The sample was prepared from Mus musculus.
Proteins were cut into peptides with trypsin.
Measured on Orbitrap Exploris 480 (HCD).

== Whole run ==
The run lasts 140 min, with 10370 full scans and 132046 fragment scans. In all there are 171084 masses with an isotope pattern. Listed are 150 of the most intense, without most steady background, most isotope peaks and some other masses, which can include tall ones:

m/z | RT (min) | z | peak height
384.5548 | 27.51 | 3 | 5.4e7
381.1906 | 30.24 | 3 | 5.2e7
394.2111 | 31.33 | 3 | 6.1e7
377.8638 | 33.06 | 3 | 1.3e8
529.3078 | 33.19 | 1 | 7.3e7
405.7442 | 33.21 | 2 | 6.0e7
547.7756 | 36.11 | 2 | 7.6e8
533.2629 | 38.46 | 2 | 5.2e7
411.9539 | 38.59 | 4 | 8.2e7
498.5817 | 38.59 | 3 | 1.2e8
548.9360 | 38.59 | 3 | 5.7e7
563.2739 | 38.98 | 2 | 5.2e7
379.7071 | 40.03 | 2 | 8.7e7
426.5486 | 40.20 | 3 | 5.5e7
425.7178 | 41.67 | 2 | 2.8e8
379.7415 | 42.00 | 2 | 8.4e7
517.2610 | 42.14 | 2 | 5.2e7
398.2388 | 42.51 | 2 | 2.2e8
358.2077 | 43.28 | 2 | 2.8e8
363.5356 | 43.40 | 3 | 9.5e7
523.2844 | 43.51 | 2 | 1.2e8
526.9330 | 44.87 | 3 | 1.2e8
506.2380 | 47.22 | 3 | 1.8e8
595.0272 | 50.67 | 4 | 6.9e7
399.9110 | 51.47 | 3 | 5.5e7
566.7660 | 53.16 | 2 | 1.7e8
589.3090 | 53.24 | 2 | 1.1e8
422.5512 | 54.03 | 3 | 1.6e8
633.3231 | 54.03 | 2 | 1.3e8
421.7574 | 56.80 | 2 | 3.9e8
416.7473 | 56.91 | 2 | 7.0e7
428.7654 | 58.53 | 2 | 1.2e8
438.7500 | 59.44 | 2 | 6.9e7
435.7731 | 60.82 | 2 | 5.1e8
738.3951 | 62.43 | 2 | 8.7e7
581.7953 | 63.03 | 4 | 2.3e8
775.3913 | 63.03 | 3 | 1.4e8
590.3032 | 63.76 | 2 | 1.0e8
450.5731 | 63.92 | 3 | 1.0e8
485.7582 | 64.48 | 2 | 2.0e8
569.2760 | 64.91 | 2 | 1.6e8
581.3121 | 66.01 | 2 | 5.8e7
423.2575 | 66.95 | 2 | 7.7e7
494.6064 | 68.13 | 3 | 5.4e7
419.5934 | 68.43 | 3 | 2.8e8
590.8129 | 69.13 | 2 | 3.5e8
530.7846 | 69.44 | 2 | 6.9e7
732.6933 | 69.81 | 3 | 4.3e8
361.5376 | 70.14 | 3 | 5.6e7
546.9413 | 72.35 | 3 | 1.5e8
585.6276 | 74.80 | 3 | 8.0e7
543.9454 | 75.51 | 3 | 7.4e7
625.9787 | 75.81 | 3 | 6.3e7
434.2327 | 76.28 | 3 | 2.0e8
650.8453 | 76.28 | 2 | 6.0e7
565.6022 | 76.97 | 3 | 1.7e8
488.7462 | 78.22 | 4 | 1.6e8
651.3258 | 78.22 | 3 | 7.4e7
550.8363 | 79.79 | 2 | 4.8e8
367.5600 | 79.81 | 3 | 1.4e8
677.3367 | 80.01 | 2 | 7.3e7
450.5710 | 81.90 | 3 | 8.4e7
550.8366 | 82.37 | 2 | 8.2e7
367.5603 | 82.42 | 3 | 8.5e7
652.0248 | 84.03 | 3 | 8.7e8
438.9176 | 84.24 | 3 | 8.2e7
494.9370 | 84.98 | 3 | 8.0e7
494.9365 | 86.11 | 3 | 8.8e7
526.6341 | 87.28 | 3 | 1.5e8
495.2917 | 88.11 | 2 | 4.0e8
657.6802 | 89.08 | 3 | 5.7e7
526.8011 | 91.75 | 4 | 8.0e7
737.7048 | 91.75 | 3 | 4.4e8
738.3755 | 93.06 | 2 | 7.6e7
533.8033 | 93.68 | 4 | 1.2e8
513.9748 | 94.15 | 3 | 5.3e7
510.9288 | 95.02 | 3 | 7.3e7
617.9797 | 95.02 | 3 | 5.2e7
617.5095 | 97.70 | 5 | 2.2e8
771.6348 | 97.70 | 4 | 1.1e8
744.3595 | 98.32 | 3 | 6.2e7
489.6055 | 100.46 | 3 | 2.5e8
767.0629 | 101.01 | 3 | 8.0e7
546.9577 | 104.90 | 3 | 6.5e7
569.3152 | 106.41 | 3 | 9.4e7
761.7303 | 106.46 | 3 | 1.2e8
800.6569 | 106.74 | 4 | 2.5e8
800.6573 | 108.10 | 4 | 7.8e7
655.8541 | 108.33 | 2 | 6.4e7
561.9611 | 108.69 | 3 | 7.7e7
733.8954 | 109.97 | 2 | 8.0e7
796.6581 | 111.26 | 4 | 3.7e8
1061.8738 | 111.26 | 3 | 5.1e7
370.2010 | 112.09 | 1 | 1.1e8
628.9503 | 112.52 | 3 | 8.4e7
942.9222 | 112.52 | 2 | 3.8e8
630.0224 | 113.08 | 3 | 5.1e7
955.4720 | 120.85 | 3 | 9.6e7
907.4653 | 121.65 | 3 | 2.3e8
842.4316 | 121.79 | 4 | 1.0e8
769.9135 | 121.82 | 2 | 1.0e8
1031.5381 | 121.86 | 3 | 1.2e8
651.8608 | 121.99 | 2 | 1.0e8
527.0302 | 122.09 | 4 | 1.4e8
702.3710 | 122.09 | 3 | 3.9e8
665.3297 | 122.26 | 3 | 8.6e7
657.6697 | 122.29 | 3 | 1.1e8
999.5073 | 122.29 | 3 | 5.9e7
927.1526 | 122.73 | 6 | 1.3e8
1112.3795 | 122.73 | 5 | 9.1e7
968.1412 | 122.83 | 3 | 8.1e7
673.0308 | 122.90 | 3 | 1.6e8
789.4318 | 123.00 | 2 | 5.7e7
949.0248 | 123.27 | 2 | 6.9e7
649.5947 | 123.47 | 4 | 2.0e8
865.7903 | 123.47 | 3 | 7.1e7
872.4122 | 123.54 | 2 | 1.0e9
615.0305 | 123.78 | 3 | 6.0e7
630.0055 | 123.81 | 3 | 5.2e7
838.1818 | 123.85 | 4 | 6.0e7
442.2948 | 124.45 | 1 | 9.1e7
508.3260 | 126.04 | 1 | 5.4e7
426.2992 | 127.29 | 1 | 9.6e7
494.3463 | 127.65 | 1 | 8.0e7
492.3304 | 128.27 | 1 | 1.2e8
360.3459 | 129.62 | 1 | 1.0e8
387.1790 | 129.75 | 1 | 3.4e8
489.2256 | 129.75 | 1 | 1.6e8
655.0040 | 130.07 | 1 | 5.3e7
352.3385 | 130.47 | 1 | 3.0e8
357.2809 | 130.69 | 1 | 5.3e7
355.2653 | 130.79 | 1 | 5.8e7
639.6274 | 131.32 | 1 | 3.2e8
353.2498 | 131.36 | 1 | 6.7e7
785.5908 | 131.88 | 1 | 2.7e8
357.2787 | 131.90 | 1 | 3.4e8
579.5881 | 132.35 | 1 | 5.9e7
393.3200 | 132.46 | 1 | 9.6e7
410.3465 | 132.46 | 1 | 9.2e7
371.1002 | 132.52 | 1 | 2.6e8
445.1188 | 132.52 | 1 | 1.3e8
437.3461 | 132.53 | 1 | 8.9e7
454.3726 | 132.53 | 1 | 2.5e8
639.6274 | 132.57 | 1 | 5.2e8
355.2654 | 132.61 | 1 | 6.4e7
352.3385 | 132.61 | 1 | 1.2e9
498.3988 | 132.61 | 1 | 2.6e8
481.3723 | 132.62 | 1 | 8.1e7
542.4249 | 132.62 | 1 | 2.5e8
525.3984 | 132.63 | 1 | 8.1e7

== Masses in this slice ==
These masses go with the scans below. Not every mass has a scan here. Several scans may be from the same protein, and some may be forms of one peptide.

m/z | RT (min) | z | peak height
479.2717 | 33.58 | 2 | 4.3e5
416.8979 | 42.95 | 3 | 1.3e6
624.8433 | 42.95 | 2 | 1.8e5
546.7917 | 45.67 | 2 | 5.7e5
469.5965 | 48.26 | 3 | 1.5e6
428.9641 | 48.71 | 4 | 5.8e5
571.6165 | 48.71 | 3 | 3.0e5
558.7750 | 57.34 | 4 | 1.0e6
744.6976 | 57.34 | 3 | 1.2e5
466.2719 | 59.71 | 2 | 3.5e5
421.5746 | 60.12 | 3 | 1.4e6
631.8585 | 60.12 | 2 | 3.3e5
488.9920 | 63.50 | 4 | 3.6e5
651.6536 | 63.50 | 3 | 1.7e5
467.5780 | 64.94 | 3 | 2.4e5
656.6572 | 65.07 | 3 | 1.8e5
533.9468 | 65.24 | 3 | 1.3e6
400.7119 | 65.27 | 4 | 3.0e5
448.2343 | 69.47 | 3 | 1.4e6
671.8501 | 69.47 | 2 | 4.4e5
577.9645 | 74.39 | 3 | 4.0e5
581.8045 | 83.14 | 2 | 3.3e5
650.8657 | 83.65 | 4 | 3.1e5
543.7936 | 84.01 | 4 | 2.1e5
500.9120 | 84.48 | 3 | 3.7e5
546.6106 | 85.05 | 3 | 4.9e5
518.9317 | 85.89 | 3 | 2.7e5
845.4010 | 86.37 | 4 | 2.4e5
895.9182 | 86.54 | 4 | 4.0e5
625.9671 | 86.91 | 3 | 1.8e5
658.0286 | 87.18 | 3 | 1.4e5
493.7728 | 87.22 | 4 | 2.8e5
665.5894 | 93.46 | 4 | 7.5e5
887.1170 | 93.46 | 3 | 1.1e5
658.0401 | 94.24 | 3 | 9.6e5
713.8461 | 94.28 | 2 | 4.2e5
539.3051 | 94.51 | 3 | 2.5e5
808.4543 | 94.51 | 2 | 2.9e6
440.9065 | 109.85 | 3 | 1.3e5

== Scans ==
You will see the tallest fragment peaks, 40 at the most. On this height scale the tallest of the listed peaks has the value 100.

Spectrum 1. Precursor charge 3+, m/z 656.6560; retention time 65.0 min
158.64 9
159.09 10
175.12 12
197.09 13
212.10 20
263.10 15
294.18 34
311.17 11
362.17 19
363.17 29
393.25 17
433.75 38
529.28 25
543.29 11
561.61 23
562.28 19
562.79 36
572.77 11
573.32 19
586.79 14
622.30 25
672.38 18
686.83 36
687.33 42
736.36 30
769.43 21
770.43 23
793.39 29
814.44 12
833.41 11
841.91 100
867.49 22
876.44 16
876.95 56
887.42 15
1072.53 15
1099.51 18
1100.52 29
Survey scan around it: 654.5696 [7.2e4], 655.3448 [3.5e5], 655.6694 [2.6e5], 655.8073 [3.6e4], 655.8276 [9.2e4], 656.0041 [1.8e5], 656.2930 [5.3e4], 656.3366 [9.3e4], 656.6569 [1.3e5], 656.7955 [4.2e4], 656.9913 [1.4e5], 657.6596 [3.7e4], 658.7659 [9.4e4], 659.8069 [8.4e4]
Identified fragments: y1+ +R 175.12, y10++ 529.28, y11++ +D 586.79, y12++ +A 622.30, y13++ +E 686.83, y14++ +V 736.36, y15++ +N 793.39, y16++ +P 841.91, y16+++ 561.61, int(PNV) 311.17, imm(W) 159.09, y13++ isotope 687.33
Top hit: VWPNVEADGSEPTRTPGR
P(correct): 90%

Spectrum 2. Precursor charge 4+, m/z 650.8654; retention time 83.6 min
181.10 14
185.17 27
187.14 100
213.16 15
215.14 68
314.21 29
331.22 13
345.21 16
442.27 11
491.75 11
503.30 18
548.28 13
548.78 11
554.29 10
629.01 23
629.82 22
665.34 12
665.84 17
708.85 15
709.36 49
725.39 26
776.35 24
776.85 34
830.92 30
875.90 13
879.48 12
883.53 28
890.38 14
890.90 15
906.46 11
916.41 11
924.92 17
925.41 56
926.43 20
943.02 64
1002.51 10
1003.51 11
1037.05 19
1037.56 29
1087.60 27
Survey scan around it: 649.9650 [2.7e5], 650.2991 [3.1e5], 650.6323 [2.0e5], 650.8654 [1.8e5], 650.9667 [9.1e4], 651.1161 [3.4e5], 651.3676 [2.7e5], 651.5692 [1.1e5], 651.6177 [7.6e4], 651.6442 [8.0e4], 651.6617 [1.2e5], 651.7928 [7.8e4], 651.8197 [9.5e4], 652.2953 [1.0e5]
Identified fragments: y3+ +PTK 345.21, y8+ 883.53, y8++ 442.27, y17++ 943.02, y17+++ 629.01, y19++ +ST 1037.05, y20++ +T 1087.60, y20+++ 725.39, b2+ +TL 215.14, b3+ +V 314.21, a2+ 187.14, int(LV-CO) 185.17, int(LV) 213.16
Top hit: TLVITSTPASPNRELHPQLLSPTK
P(correct): 90%

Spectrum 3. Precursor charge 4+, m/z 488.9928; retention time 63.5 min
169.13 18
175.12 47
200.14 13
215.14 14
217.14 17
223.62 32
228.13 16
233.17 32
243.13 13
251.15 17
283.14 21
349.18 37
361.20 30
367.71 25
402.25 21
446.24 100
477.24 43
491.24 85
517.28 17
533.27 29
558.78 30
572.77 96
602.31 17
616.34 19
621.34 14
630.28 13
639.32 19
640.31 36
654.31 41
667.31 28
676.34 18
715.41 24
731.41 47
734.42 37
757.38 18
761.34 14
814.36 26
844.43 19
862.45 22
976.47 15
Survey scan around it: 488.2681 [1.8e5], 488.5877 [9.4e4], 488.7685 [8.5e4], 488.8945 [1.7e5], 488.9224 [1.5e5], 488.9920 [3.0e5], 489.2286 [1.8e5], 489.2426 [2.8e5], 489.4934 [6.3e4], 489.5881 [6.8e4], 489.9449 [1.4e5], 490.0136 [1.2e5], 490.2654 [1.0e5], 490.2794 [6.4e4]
Identified fragments: y1+ +R 175.12, y3+ +SS 349.18, y4+ +P 446.24, y4++ 223.62, y5+ +S 533.27, b7+ 757.38, b9++ +SH 491.24, b10++ +Y 572.77, b11++ +Y 654.31
Top hit: IRLGDSDSHYYISPSSR
P(correct): 99%

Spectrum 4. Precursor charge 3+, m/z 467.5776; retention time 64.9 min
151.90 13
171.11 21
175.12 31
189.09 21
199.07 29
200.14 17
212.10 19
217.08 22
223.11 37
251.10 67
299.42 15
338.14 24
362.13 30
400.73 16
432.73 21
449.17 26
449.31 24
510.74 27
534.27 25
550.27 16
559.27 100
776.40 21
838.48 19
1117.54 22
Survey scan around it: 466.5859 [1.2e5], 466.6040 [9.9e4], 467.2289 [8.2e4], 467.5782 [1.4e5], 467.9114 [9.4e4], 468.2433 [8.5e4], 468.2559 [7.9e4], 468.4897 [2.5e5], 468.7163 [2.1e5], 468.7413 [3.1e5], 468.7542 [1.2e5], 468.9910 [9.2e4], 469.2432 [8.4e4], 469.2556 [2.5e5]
Identified fragments: y1+ +R 175.12, y4+ +VEM 534.27, y6+ +NK 776.40, y8++ +DE 510.74, y9+ +P 1117.54, y9++ 559.27, b2+ +LG 171.11, y9-H2O++ 550.27
Top hit: LGLPDENKVEMR
P(correct): 99%

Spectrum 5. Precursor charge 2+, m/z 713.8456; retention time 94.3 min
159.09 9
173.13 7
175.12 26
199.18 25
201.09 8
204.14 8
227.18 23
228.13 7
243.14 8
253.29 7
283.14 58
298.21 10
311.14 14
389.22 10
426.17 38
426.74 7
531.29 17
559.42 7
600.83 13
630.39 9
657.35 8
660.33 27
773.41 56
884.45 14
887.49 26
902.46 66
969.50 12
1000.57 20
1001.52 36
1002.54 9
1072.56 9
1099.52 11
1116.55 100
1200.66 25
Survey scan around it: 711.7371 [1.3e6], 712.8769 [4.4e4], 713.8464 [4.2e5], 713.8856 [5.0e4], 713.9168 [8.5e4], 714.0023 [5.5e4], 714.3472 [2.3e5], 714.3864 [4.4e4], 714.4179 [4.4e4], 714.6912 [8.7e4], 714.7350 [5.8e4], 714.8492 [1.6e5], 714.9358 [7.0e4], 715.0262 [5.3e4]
Identified fragments: y1+ +R 175.12, y4+ +NLE 531.29, y5+ +E 660.33, y6+ +L 773.41, y7+ +E 902.46, y8+ +V 1001.52, y9+ +D 1116.55, b2+ +FY 311.14, b3+ +D 426.17, y7-H2O+ 884.45, y9-NH3+ 1099.52, a2+ 283.14, int(NL) 228.13, int(EL) 243.14
Top hit: FYDVELENLER
P(correct): 99%

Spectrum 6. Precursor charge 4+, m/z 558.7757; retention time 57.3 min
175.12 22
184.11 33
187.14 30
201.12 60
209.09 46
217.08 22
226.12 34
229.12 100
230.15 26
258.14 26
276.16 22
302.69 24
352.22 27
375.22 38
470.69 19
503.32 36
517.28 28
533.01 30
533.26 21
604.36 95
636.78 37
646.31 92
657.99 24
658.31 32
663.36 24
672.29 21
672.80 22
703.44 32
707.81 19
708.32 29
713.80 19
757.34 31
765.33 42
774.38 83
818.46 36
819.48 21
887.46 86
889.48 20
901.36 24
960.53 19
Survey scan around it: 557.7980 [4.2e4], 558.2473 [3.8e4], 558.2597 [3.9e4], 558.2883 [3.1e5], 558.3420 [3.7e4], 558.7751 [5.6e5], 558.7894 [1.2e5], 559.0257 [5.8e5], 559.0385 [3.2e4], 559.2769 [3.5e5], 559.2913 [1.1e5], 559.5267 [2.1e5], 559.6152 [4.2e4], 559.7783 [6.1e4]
Identified fragments: y2+ +EK 276.16, y3+ +V 375.22, y4+ +K 503.32, y5+ +T 604.36, y5++ 302.69, y6+ +V 703.44, y6++ 352.22, y7+ +D 818.46, y9+ +AA 960.53, y12++ +HLD 663.36, b10++ 636.78, b11++ +A 672.29, b12++ +A 707.81, b13++ +D 765.33, y2-H2O+ 258.14, b2-NH3+ 226.12, b11++ isotope 672.80
Top hit: NKEDQYEHLDAADVTKVEK
P(correct): 99%

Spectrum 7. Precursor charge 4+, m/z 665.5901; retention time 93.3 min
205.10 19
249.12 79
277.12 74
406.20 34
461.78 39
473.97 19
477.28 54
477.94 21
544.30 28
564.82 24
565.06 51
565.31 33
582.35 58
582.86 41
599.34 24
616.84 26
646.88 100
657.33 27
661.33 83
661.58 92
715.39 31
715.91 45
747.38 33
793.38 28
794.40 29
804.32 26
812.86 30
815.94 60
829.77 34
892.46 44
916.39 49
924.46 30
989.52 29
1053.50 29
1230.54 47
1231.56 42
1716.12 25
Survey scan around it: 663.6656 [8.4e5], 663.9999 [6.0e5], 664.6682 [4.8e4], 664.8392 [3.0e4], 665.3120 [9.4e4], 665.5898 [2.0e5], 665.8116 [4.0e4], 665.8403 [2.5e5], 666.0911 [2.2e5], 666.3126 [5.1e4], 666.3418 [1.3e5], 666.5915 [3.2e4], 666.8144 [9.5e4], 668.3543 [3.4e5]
Identified fragments: y5+ 599.34, y8++ +PIL 461.78, y10++ +QL 582.35, y11++ +E 646.88, y12++ +H 715.39, y12+++ 477.28, y14++ +SN 815.94, y14+++ 544.30, b7+ 916.39, b10+ +ISN 1230.54, b13++ +HEQ 812.86, precursor-NH3++++ 661.33, precursor-NH3++++ isotope 661.58
Top hit: [Acetyl]-MDDQRDLISNHEQLPILGNRPR
P(correct): 90%

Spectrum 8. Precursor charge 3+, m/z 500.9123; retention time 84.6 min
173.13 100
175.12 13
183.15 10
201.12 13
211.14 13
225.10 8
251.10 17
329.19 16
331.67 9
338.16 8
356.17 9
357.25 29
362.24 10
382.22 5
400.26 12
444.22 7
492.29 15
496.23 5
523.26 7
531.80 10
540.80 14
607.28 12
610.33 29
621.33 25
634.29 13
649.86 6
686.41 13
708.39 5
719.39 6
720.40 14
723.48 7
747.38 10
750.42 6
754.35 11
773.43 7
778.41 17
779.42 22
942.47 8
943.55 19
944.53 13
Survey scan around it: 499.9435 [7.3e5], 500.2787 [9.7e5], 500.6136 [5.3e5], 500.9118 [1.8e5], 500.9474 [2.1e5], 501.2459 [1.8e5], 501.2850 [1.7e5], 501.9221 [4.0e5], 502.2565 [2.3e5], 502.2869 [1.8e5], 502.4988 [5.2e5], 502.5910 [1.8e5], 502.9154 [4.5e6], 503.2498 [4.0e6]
Identified fragments: y1+ +R 175.12, y3+ +GP 329.19, y4+ +D 444.22, y5+ +Y 607.28, y6+ +F 754.35, b5+ 634.29, b6+ +L 747.38, a6+ 719.39
Top hit: SRDFQLFYDGPR
P(correct): 90%

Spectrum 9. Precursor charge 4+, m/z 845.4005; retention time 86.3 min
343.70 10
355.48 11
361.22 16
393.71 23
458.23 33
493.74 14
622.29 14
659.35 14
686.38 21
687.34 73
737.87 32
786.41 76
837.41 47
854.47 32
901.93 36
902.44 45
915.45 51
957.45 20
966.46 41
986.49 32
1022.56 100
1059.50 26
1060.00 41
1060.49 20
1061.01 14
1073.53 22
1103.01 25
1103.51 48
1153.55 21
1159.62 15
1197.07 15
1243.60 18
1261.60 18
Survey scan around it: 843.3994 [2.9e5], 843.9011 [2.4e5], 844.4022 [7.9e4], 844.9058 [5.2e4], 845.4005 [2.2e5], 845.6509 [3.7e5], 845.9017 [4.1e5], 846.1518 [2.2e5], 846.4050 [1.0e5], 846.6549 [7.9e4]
Identified fragments: y3+ +VSR 361.22, y6+ +PLD 686.38, y6++ 343.70, y8+ +PA 854.47, y10+ +PA 1022.56, y11+ +H 1159.62, y14++ +GEE 737.87, y16++ +AQ 837.41, y17++ +E 901.93, y18++ +E 966.46, y19++ +W 1059.50, y20++ +S 1103.01, y21++ +T 1153.55, y22++ +S 1197.07, b7+ 687.34, b8+ +V 786.41, b8++ 393.71, b9+ +E 915.45, b9++ 458.23, b10+ +A 986.49, b10++ 493.74, b11+ +S 1073.53, b13+ +TS 1261.60, y18-H2O++ 957.45, b13-H2O+ 1243.60, a7+ 659.35, y17++ isotope 902.44, y19++ isotope 1060.00, y20++ isotope 1103.51
Top hit: RESSGGLVEASTSWEEAQGEEHPAPAPLDVSR
P(correct): 99%

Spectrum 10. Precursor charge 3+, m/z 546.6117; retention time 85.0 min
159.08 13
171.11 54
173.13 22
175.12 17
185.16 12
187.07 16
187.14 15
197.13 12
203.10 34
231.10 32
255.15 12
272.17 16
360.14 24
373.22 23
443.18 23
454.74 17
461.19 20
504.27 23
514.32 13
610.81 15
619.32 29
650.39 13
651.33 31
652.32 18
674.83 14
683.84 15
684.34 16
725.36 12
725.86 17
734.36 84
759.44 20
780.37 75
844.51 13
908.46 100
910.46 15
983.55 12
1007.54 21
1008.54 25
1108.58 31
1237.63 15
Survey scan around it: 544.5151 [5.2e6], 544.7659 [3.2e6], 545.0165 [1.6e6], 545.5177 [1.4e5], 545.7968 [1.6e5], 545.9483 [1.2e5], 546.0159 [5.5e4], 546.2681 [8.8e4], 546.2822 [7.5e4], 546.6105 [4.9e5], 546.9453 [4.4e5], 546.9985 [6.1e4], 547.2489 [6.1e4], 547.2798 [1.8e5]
Identified fragments: y1+ +R 175.12, y2+ +P 272.17, y3+ +T 373.22, y4+ +M 504.27, y5+ +F 651.33, y6+ +E 780.37, y7+ +K 908.46, y7++ 454.74, y8+ +V 1007.54, y9+ +T 1108.58, y10+ +E 1237.63, y10++ 619.32, y12++ +TE 734.36, b2+ +AV 171.11, b12++ 683.84, y2-NH3+ 255.15, y10-NH3++ 610.81, y12-H2O++ 725.36, y12-NH3++ 725.86, b12-H2O++ 674.83, int(TE-CO) 203.10, int(TE) 231.10, int(TEE) 360.14, int(TEET) 461.19, b12++ isotope 684.34, y8+ isotope 1008.54
Top hit: AVTEETVKEFMTPR
P(correct): 99%

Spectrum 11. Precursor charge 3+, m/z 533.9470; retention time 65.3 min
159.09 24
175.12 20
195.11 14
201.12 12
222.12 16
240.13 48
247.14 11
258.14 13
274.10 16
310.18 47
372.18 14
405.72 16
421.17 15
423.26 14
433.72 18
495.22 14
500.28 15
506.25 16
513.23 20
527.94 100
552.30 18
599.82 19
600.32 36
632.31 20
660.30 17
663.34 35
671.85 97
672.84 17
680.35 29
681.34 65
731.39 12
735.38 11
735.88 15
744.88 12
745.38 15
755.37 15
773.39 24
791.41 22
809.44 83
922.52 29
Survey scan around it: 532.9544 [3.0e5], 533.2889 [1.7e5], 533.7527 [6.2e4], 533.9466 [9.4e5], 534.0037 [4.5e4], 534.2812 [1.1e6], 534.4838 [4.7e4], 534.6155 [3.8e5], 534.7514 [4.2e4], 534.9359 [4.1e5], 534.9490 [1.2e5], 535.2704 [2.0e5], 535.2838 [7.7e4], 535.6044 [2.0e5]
Identified fragments: y2+ +YK 310.18, y3+ +L 423.26, y5+ +EE 681.34, y6+ +K 809.44, y7+ +L 922.52, y9++ +EF 599.82, y11++ +GS 671.85, b2+ +EK 258.14, y5-H2O+ 663.34, b2-H2O+ 240.13, b5-H2O+ 513.23, b6-H2O+ 660.30, b7-H2O+ 773.39, precursor-H2O+++ 527.94, int(GSE) 274.10, int(EEL) 372.18, int(GSEF) 421.17
Top hit: EKGSEFLKEELYK
P(correct): 99%

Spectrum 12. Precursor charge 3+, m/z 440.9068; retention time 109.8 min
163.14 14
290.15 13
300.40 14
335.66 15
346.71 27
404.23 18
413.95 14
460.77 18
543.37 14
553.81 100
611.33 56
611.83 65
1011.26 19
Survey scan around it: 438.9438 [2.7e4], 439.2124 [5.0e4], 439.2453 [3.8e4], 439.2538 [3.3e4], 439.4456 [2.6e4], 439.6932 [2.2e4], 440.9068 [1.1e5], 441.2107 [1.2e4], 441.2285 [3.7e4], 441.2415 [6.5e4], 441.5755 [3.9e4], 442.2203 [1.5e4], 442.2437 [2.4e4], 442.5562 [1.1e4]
Identified fragments: y5++ 346.71, y6++ +D 404.23, y7++ +L 460.77, y8++ +W 553.81, y9++ +D 611.33, y9++ isotope 611.83
Top hit: VDWLDRLTFR
P(correct): 99%

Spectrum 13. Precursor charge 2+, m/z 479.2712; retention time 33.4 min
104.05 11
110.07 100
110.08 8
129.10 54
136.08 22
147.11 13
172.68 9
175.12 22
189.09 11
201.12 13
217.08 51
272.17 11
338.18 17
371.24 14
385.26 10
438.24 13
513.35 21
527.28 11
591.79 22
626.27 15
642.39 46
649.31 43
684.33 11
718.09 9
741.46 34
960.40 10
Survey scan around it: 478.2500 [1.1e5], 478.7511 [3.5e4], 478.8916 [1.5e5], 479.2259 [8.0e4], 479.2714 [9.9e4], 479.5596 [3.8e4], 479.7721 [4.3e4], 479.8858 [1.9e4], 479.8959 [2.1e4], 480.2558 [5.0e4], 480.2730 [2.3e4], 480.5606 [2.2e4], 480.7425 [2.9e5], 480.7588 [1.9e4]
Identified fragments: y1+ +R 175.12, y2+ +P 272.17, y3+ +L 385.26, y4+ +K 513.35, y5+ +E 642.39, y6+ +V 741.46, y6++ 371.24, b2+ +SE 217.08, a2+ 189.09
Top hit: SEVEKLPR
P(correct): 99%

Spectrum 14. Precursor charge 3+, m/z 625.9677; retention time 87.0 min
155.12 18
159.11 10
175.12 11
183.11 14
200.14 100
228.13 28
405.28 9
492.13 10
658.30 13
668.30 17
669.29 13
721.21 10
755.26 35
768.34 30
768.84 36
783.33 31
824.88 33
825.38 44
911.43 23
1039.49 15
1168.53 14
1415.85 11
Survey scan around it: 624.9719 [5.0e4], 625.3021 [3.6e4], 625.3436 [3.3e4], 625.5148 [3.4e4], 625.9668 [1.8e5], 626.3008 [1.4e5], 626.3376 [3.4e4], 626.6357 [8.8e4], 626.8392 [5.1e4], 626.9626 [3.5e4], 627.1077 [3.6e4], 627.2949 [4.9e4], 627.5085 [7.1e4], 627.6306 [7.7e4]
Identified fragments: y1+ +R 175.12, y5+ 668.30, y6+ +D 783.33, y7+ +K 911.43, y8+ +Q 1039.49, y9+ +E 1168.53, y10++ +F 658.30, y12++ +GY 768.34, y13++ +I 824.88, b2+ +NI 228.13, a2+ 200.14, y12++ isotope 768.84
Top hit: NIIGYFEQKDSENYR
P(correct): 99%

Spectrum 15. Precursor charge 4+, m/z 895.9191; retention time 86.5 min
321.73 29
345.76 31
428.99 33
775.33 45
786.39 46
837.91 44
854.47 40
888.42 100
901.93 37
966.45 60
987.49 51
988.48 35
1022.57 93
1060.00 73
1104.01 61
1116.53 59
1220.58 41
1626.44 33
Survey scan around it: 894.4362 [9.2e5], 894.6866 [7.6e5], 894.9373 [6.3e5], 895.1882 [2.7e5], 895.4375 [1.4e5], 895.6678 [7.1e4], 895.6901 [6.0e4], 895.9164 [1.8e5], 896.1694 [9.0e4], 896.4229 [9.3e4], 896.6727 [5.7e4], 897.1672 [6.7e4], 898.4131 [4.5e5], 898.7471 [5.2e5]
Identified fragments: y8+ 854.47, y10+ +PA 1022.57, y17++ 901.93, y18++ +E 966.45, b8+ 775.33, b9+ +L 888.42, b10+ +V 987.49, b11+ +E 1116.53
Top hit: SNRESSGGLVEASTSWEEAQGEEHPAPAPLDVSR with an M+1 precursor
P(correct): 60%

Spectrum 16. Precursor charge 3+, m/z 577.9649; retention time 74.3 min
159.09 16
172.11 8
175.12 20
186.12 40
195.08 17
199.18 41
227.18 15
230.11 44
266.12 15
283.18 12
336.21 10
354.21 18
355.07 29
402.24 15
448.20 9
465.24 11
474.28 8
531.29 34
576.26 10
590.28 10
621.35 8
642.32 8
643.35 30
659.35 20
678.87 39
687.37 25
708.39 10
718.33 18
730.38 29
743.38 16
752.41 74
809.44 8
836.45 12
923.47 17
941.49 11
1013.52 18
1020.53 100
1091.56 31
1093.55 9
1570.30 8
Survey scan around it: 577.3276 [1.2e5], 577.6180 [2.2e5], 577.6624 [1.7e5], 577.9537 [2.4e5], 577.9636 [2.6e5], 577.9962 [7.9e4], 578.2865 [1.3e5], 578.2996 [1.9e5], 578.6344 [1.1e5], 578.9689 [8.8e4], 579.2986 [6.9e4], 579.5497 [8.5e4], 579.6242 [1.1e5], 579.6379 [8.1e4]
Identified fragments: y1+ +R 175.12, y3+ +LW 474.28, y4+ +F 621.35, y5+ +S 708.39, y6+ +Q 836.45, y7+ +S 923.47, y8+ +P 1020.53, y9+ +A 1091.56, y12++ +PGK 687.37, b2+ +TQ 230.11, y13-NH3++ 743.38, int(PGK) 283.18, int(PGKA) 354.21, imm(W) 159.09
Top hit: TQEPGKAPSQSFLWR
P(correct): 99%

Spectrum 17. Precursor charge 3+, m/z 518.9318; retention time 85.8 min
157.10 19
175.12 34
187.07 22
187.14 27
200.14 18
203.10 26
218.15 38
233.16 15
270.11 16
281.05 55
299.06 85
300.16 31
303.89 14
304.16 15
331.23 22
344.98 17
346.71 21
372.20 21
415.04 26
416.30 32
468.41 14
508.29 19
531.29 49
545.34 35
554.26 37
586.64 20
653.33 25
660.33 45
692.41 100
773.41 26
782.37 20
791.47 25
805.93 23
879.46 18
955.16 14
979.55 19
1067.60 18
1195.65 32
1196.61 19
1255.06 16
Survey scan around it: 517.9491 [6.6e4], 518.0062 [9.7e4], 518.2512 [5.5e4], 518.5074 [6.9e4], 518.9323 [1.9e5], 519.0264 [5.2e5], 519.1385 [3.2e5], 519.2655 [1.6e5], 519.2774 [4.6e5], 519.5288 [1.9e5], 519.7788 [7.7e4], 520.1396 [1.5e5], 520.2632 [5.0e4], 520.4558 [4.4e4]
Relative to scan 5, the neutral mass is about 128.10 Da heavier. The peaks in common include that scan's y1+, y4+, y5+ and y6+. Moved by the same mass: scan 5's b3+ to 554.26 (b4+ here).
Identified fragments: y1+ +R 175.12, y2+ +E 304.16, y4+ +NL 531.29, y5+ +E 660.33, y6+ +L 773.41, b4+ 554.26, b5+ +V 653.33, b6+ +E 782.37
Top hit: KFYDVELENLER
P(correct): 99%
Looks chimeric with: TTIFTDAKESSTVFELKR [z=4] - b2+ 203.10, y3+ 416.30, y4+ 545.34, y5+ 692.41, y6+ 791.47, y8+ 979.55

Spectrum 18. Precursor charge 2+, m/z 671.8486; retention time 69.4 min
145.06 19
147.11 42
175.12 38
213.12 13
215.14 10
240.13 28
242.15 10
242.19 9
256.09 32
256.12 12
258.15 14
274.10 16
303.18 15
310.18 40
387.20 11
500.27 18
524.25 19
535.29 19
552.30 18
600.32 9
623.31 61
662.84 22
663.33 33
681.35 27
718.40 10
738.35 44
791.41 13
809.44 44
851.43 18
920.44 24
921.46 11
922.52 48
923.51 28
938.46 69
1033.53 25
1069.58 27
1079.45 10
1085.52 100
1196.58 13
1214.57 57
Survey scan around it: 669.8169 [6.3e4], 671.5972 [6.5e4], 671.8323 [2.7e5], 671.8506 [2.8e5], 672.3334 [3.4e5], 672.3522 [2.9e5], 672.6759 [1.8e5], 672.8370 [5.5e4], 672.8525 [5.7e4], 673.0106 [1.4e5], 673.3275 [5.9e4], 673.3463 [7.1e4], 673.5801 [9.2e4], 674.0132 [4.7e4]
Compared with scan 11, the neutral mass is about 257.14 Da lighter. The peaks in common include that scan's y2+, y5+, y6+ and y7+.
Identified fragments: y1+ +K 147.11, y2+ +Y 310.18, y4+ +EL 552.30, y5+ +E 681.35, y6+ +K 809.44, y7+ +L 922.52, y8+ +F 1069.58, y8++ 535.29, b2+ +GS 145.06, b3+ +E 274.10, b8+ 920.44, b9+ +L 1033.53, b10+ +Y 1196.58, b3-H2O+ 256.09, b7-H2O++ 387.20, precursor-H2O++ 662.84, precursor-NH3++ 663.33, int(LK) 242.19, int(LKEE) 500.27
Top hit: GSEFLKEELYK
P(correct): 99%
Looks chimeric with: KEFSIDVGYER [z=2] - y1+ 175.12, b2+ 258.15, y4+ 524.25, y5+ 623.31, y6+ 738.35, y8+ 938.46, y9+ 1085.52, y10+ 1214.57

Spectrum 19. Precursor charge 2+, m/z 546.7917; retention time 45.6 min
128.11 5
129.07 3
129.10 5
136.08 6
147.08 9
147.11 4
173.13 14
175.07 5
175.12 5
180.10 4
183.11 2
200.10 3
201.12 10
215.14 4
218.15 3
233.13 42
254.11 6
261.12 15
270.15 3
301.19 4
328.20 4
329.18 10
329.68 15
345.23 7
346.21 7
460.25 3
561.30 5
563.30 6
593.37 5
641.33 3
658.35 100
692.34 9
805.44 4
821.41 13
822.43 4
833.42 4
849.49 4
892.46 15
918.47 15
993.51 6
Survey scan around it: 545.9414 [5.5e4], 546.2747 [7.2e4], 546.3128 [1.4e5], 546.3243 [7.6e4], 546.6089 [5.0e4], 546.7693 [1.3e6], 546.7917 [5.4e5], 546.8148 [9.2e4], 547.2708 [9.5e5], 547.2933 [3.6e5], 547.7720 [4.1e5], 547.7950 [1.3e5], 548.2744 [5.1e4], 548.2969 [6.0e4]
Identified fragments: y1+ +K 147.11, y5+ 563.30, y6+ +E 692.34, y7+ +L 805.44, y8+ +S 892.46, y9+ +T 993.51, b2+ +VT 201.12, y1-H2O+ 129.10, b2-H2O+ 183.11, b3-H2O+ 270.15, a2+ 173.13
Top hit: VTSLESTVEK
P(correct): 99%
Looks chimeric with: SSPYPTDVAR [z=2] - b2+ 175.07, y1+ 175.12, y3+ 345.23, y4+ 460.25, y5+ 561.30, y6+ 658.35, y7+ 821.41, y8+ 918.47

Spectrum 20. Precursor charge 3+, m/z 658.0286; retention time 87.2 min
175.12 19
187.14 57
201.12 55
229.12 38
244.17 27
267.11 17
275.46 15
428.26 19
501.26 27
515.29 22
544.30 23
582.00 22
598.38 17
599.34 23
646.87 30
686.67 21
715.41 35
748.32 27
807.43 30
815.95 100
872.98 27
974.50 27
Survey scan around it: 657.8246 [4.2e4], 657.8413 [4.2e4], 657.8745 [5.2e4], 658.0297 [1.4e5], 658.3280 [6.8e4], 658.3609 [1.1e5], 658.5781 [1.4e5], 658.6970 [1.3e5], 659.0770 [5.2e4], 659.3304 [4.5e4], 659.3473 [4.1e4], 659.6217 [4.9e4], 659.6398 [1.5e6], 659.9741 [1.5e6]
Against scan 7, the neutral mass is about 687.27 Da lighter. Recurring here: that scan's y5+, y11++, y12++, y14++ and y14+++.
Identified fragments: y1+ +R 175.12, y5+ 599.34, y11++ 646.87, y12++ +H 715.41, y14++ +SN 815.95, y14+++ 544.30, y15+++ +I 582.00, b2+ +DL 229.12, y14-NH3++ 807.43, a2+ 201.12, int(HE) 267.11
Top hit: DLISNHEQLPILGNRPR
P(correct): 90%

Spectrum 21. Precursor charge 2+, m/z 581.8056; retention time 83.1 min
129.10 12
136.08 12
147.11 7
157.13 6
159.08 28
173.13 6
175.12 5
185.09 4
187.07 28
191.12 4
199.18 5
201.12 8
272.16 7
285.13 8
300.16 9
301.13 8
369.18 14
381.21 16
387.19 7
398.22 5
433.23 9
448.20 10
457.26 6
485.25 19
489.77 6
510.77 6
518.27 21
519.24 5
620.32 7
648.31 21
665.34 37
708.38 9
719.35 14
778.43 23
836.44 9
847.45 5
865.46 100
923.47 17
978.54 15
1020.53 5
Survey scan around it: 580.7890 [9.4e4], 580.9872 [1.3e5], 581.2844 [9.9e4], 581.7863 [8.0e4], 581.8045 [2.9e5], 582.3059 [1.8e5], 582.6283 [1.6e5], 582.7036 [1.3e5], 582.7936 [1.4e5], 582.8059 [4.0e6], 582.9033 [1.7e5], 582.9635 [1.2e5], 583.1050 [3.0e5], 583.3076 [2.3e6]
Identified fragments: y1+ +R 175.12, y5+ 708.38, y6+ +Q 836.44, y7+ +S 923.47, y8+ +P 1020.53, y8++ 510.77, y3-NH3+ 457.26
Top hit: AAPSQSFLWR
P(correct): 90%

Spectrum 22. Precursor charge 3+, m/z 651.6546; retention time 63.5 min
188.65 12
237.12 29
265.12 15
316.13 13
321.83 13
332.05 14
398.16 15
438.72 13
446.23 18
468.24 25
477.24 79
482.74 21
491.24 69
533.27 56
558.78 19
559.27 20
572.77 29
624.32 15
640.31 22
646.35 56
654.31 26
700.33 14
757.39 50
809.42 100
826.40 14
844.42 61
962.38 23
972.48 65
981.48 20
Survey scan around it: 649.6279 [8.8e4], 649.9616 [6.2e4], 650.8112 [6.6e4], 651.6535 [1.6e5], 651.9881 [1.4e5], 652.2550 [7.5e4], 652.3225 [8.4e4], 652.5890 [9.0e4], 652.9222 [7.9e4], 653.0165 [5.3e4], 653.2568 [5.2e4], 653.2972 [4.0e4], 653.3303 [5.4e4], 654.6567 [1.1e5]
The same neutral mass as scan 3, at another charge and at about the same time. Recurring here: that scan's b7+, b9++, b10++, b11++, y4+ and y5+.
Identified fragments: y4+ 446.23, y5+ +S 533.27, y6+ +I 646.35, y7+ +Y 809.42, y8+ +Y 972.48, b7+ 757.39, b8+ +S 844.42, b9+ +H 981.48, b9++ 491.24, b10++ +Y 572.77, b11++ +Y 654.31, b8-H2O+ 826.40
Top hit: IRLGDSDSHYYISPSSR
P(correct): 90%

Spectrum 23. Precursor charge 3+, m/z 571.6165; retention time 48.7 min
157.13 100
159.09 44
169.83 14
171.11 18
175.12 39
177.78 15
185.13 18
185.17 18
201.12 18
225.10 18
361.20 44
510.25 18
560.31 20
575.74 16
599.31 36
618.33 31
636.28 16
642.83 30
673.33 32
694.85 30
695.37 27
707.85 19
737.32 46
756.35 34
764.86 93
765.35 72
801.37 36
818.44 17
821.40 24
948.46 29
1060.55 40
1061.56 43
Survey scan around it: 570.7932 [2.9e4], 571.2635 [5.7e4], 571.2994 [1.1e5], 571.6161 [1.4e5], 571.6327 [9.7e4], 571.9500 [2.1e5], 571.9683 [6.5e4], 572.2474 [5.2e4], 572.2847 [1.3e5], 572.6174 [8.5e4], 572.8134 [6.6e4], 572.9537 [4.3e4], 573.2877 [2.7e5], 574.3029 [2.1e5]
Identified fragments: y1+ +R 175.12, y2+ +W 361.20, y4+ +KE 618.33, y8+ 1060.55, y9++ +H 599.31, y10++ +S 642.83, y12++ +DE 764.86, y13++ +L 821.40, b2+ +AL 185.13, y12-NH3++ 756.35, a2+ 157.13, int(SL) 201.12, int(SH) 225.10, imm(W) 159.09, y8+ isotope 1061.56
Top hit: ALDESHNQSLKEWR
P(correct): 99%

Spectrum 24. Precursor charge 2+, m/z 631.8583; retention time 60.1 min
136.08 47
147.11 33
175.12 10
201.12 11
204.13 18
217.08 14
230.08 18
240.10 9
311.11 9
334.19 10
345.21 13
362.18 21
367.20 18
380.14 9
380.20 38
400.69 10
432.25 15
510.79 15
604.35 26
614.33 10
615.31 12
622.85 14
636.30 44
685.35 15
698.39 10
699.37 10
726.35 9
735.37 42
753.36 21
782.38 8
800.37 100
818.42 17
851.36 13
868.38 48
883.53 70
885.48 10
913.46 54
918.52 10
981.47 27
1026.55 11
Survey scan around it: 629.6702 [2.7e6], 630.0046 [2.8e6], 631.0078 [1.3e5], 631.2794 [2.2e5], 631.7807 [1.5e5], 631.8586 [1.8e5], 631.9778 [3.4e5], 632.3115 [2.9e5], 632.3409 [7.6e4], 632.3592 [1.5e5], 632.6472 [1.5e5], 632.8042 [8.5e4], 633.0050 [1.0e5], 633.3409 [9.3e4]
Identified fragments: y1+ +K 147.11, y3+ +PT 345.21, y4+ +S 432.25, y8+ 883.53, y9++ +H 510.79, b3+ +ELH 380.20, b8+ 918.52, b3-H2O+ 362.18, precursor-H2O++ 622.85
Top hit: ELHPQLLSPTK
P(correct): 99%
Looks chimeric with: KPEVSGSDILDNNGTYGK [z=3] - y2+ 204.13, y3+ 367.20, b7+ 685.35, y7+ 753.36, y8+ 868.38, b9+ 913.46, y9+ 981.47, b10+ 1026.55

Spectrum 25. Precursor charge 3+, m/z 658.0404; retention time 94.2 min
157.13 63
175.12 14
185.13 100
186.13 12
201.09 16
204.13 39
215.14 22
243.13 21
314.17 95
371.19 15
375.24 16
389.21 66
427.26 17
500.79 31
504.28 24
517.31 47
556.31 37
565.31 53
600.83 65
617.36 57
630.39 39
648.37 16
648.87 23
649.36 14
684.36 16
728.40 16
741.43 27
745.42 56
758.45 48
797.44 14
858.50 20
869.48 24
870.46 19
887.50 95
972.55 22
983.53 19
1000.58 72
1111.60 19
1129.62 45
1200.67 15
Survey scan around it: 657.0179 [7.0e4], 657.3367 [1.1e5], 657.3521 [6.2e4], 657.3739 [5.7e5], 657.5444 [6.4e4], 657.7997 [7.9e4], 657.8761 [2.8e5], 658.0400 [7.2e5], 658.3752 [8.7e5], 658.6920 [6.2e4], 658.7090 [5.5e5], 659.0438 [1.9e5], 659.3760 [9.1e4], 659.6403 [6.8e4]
Identified fragments: y1+ +R 175.12, y3+ +SL 375.24, y4+ +E 504.28, y5+ +L 617.36, y6+ +Q 745.42, y7+ +L 858.50, y8+ +N 972.55, b9+ 1000.58, b9++ 500.79, y6-NH3+ 728.40, b9-NH3+ 983.53, int(QLE) 371.19
Top hit: LDKLTITSQNLQLESLR
P(correct): 90%

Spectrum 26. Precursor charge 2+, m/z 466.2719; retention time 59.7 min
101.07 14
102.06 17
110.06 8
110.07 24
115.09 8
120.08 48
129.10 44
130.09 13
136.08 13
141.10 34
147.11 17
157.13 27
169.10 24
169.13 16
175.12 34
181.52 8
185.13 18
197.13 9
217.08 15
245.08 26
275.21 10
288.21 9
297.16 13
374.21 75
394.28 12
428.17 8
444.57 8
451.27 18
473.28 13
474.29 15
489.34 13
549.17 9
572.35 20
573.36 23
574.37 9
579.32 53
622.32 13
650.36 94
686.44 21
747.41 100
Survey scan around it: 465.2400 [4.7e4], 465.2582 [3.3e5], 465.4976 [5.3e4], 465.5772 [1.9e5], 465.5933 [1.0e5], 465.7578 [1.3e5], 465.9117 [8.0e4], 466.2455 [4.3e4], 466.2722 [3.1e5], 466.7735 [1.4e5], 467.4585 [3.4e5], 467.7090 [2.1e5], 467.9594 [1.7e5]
Identified fragments: y1+ +R 175.12, y2+ +I 288.21, y3+ +Y 451.27, y4+ +Q 579.32, y5+ +A 650.36, y6+ +P 747.41, y6++ 374.21, b2+ +LA 185.13, a2+ 157.13, int(AP-CO) 141.10, int(AP) 169.10, int(PAQ) 297.16, imm(Q) 101.07, imm(Y) 136.08
Top hit: LAPAQYIR
P(correct): 99%

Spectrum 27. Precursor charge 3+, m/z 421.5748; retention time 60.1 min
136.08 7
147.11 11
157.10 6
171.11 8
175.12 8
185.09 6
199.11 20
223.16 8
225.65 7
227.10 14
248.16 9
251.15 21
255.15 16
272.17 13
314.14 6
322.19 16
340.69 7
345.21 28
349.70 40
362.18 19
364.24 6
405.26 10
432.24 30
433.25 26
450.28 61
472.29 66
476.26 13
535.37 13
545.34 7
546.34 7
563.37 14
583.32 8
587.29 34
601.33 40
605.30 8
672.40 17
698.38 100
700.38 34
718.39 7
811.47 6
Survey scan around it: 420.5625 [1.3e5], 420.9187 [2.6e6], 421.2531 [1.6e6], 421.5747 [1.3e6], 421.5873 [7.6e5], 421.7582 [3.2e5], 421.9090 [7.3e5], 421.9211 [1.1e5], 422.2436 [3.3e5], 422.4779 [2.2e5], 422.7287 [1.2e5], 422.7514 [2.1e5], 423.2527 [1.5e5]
Same neutral mass as scan 24, at another charge and at about the same time. Shared peaks include scan 24's y1+, y3+ and y4+.
Identified fragments: y1+ +K 147.11, y2+ +T 248.16, y3+ +P 345.21, y4+ +S 432.24, y5+ +L 545.34, b5+ 605.30, b6+ +L 718.39, y8-H2O++ 433.25, b3-H2O+ 362.18, b5-H2O+ 587.29, b6-H2O+ 700.38, int(LHPQ) 476.26
Top hit: ELHPQLLSPTK
P(correct): 99%
Looks chimeric with: KALHIPESLPR [z=3] - y1+ 175.12, y2+ 272.17, b4+ 450.28, y4+ 472.29, b5+ 563.37, y5+ 601.33, y6+ 698.38, y7+ 811.47

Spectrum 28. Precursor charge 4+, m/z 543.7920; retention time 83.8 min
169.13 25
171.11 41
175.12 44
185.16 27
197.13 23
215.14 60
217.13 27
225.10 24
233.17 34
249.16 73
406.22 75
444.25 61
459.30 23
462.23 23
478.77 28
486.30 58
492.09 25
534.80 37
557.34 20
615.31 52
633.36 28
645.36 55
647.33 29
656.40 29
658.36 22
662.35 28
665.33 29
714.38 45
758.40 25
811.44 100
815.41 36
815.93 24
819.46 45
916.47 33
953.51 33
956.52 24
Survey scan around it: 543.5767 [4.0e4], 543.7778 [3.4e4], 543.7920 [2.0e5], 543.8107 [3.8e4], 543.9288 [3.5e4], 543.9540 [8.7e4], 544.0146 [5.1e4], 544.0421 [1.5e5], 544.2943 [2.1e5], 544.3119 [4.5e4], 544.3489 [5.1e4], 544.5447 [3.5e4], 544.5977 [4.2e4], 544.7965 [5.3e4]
Identified fragments: y1+ +R 175.12, y4+ +PTL 486.30, y5+ +F 633.36, y7+ +SV 819.46, y8+ +H 956.52, y8++ 478.77, y14++ 815.41, b2+ +AV 171.11, b6+ 658.36
Top hit: AVPFKDIDSDKHSVFPTLR
P(correct): 90%

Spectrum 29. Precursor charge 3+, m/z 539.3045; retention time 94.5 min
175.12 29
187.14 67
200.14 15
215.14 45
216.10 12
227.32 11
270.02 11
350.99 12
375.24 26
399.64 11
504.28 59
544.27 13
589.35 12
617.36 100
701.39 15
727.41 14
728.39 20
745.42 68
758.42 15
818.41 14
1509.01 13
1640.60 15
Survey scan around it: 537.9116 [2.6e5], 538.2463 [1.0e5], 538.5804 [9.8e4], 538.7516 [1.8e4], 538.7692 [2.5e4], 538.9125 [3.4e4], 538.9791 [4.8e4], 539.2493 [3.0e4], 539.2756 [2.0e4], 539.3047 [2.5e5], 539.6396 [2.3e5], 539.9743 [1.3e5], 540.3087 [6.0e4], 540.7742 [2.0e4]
Compared with scan 25, the neutral mass is about 356.21 Da lighter. Recurring here: scan 25's y1+, y3+, y4+, y5+ and y6+.
Identified fragments: y1+ +R 175.12, y3+ +SL 375.24, y4+ +E 504.28, y5+ +L 617.36, y6+ +Q 745.42, y12++ 701.39, b2+ +LT 215.14, y6-H2O+ 727.41, y6-NH3+ 728.39, a2+ 187.14, int(SQ) 216.10
Top hit: LTITSQNLQLESLR
P(correct): 99%

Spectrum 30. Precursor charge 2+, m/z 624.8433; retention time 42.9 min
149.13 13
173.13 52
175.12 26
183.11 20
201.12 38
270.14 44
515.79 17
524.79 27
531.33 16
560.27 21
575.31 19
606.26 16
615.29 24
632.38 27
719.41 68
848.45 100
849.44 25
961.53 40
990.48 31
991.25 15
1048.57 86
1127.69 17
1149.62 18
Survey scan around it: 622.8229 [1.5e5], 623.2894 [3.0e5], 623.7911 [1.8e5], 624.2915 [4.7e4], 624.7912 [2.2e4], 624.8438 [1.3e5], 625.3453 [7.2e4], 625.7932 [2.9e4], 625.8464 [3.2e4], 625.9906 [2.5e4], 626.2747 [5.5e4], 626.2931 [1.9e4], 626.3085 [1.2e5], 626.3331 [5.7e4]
Relative to scan 19, the neutral mass is about 156.10 Da heavier. Shared peaks include that scan's b2+. Moved by the same mass: that scan's y5+ to 719.41 (y6+ here), y6+ to 848.45 (y7+ here), y7+ to 961.53 (y8+ here), y8+ to 1048.57 (y9+ here), y9+ to 1149.62 (y10+ here).
Identified fragments: y1+ +R 175.12, y4+ +VEK 531.33, y5+ +T 632.38, y6+ +S 719.41, y7+ +E 848.45, y8+ +L 961.53, y9+ +S 1048.57, y9++ 524.79, y10+ +T 1149.62, y10++ 575.31, b2+ +VT 201.12, y9-H2O++ 515.79, b2-H2O+ 183.11, b3-H2O+ 270.14, a2+ 173.13
Top hit: VTSLESTVEKR
P(correct): 99%

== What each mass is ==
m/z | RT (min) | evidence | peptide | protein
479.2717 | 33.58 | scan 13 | SEVEKLPR | Stk10
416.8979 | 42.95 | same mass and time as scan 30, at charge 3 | VTSLESTVEKR | Clec10a
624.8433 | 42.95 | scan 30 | VTSLESTVEKR | Clec10a
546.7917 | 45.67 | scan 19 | VTSLESTVEK | Clec10a
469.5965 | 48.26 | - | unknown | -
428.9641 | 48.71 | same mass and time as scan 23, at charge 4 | ALDESHNQSLKEWR | Stk10
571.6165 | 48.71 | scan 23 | ALDESHNQSLKEWR | Stk10
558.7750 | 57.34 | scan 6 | NKEDQYEHLDAADVTKVEK | Hspa4
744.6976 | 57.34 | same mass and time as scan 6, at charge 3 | NKEDQYEHLDAADVTKVEK | Hspa4
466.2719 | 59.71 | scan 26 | LAPAQYIR | Snw1
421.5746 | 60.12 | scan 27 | ELHPQLLSPTK | Rab3il1
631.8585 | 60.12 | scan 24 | ELHPQLLSPTK | Rab3il1
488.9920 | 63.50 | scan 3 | IRLGDSDSHYYISPSSR | Rab3il1
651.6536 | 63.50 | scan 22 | IRLGDSDSHYYISPSSR | Rab3il1
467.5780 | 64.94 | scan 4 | LGLPDENKVEMR | Clcc1
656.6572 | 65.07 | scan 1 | VWPNVEADGSEPTRTPGR | Pik3c3
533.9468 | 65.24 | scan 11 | EKGSEFLKEELYK | Rab3il1
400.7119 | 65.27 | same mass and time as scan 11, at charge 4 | EKGSEFLKEELYK | Rab3il1
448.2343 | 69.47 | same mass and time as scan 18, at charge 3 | GSEFLKEELYK | Rab3il1
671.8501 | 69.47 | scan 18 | GSEFLKEELYK | Rab3il1
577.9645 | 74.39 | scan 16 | TQEPGKAPSQSFLWR | Clec10a
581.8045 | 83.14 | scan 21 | AAPSQSFLWR | a variant or close relative of Clec10a
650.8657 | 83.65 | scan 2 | TLVITSTPASPNRELHPQLLSPTK | Rab3il1
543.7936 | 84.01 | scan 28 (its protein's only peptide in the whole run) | AVPFKDIDSDKHSVFPTLR | Aoah (rests on one peptide)
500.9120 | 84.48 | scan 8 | SRDFQLFYDGPR | Irf5
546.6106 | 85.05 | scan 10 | AVTEETVKEFMTPR | Wars1
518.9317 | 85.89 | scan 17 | KFYDVELENLER | Stk10
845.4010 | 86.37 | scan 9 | RESSGGLVEASTSWEEAQGEEHPAPAPLDVSR | Rab3il1
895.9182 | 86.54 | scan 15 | SNRESSGGLVEASTSWEEAQGEEHPAPAPLDVSR with an M+1 precursor (uncertain) | Rab3il1, if the peptide is right
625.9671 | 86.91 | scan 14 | NIIGYFEQKDSENYR | Erp44
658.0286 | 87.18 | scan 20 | DLISNHEQLPILGNRPR | Cd74
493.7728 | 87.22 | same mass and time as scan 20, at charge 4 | DLISNHEQLPILGNRPR | Cd74
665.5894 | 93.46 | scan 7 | [Acetyl]-MDDQRDLISNHEQLPILGNRPR | Cd74
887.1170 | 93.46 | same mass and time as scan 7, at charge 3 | [Acetyl]-MDDQRDLISNHEQLPILGNRPR | Cd74
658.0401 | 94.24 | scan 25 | LDKLTITSQNLQLESLR | Cd74
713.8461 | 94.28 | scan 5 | FYDVELENLER | Stk10
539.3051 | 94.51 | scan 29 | LTITSQNLQLESLR | Cd74
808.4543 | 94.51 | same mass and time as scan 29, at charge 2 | LTITSQNLQLESLR | Cd74
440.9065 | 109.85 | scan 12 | VDWLDRLTFR | Pik3c3

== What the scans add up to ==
- Scans 1 and 12: 2 peptides of Phosphatidylinositol 3-kinase catalytic subunit type 3 (Pik3c3, Q6PF93). These scans cover residues 145-162 and 190-199 of its 887 residues.
- Scans 2, 3, 9, 11, 18, 22, 24 and 27: 6 peptides of Guanine nucleotide exchange factor for Rab-3A (Rab3il1, Q8VDV3). These scans cover residues 33-64, 74-86, 160-183 and 316-332 of its 383 residues. Scan 15 may belong here too.
- Scans 5, 13, 17 and 23: 4 peptides of Serine/threonine-protein kinase 10 (Stk10, O55098). These scans cover residues 606-617, 665-672 and 900-913 of its 966 residues.
- Scans 7, 20, 25 and 29: 4 peptides of H-2 class II histocompatibility antigen gamma chain (Cd74, P04441). These scans cover residues 1-22 and 61-77 of its 279 residues.
- Scans 16, 19, 21 and 30: 4 peptides of C-type lectin domain family 10 member A (Clec10a, P49300) or of its close relatives.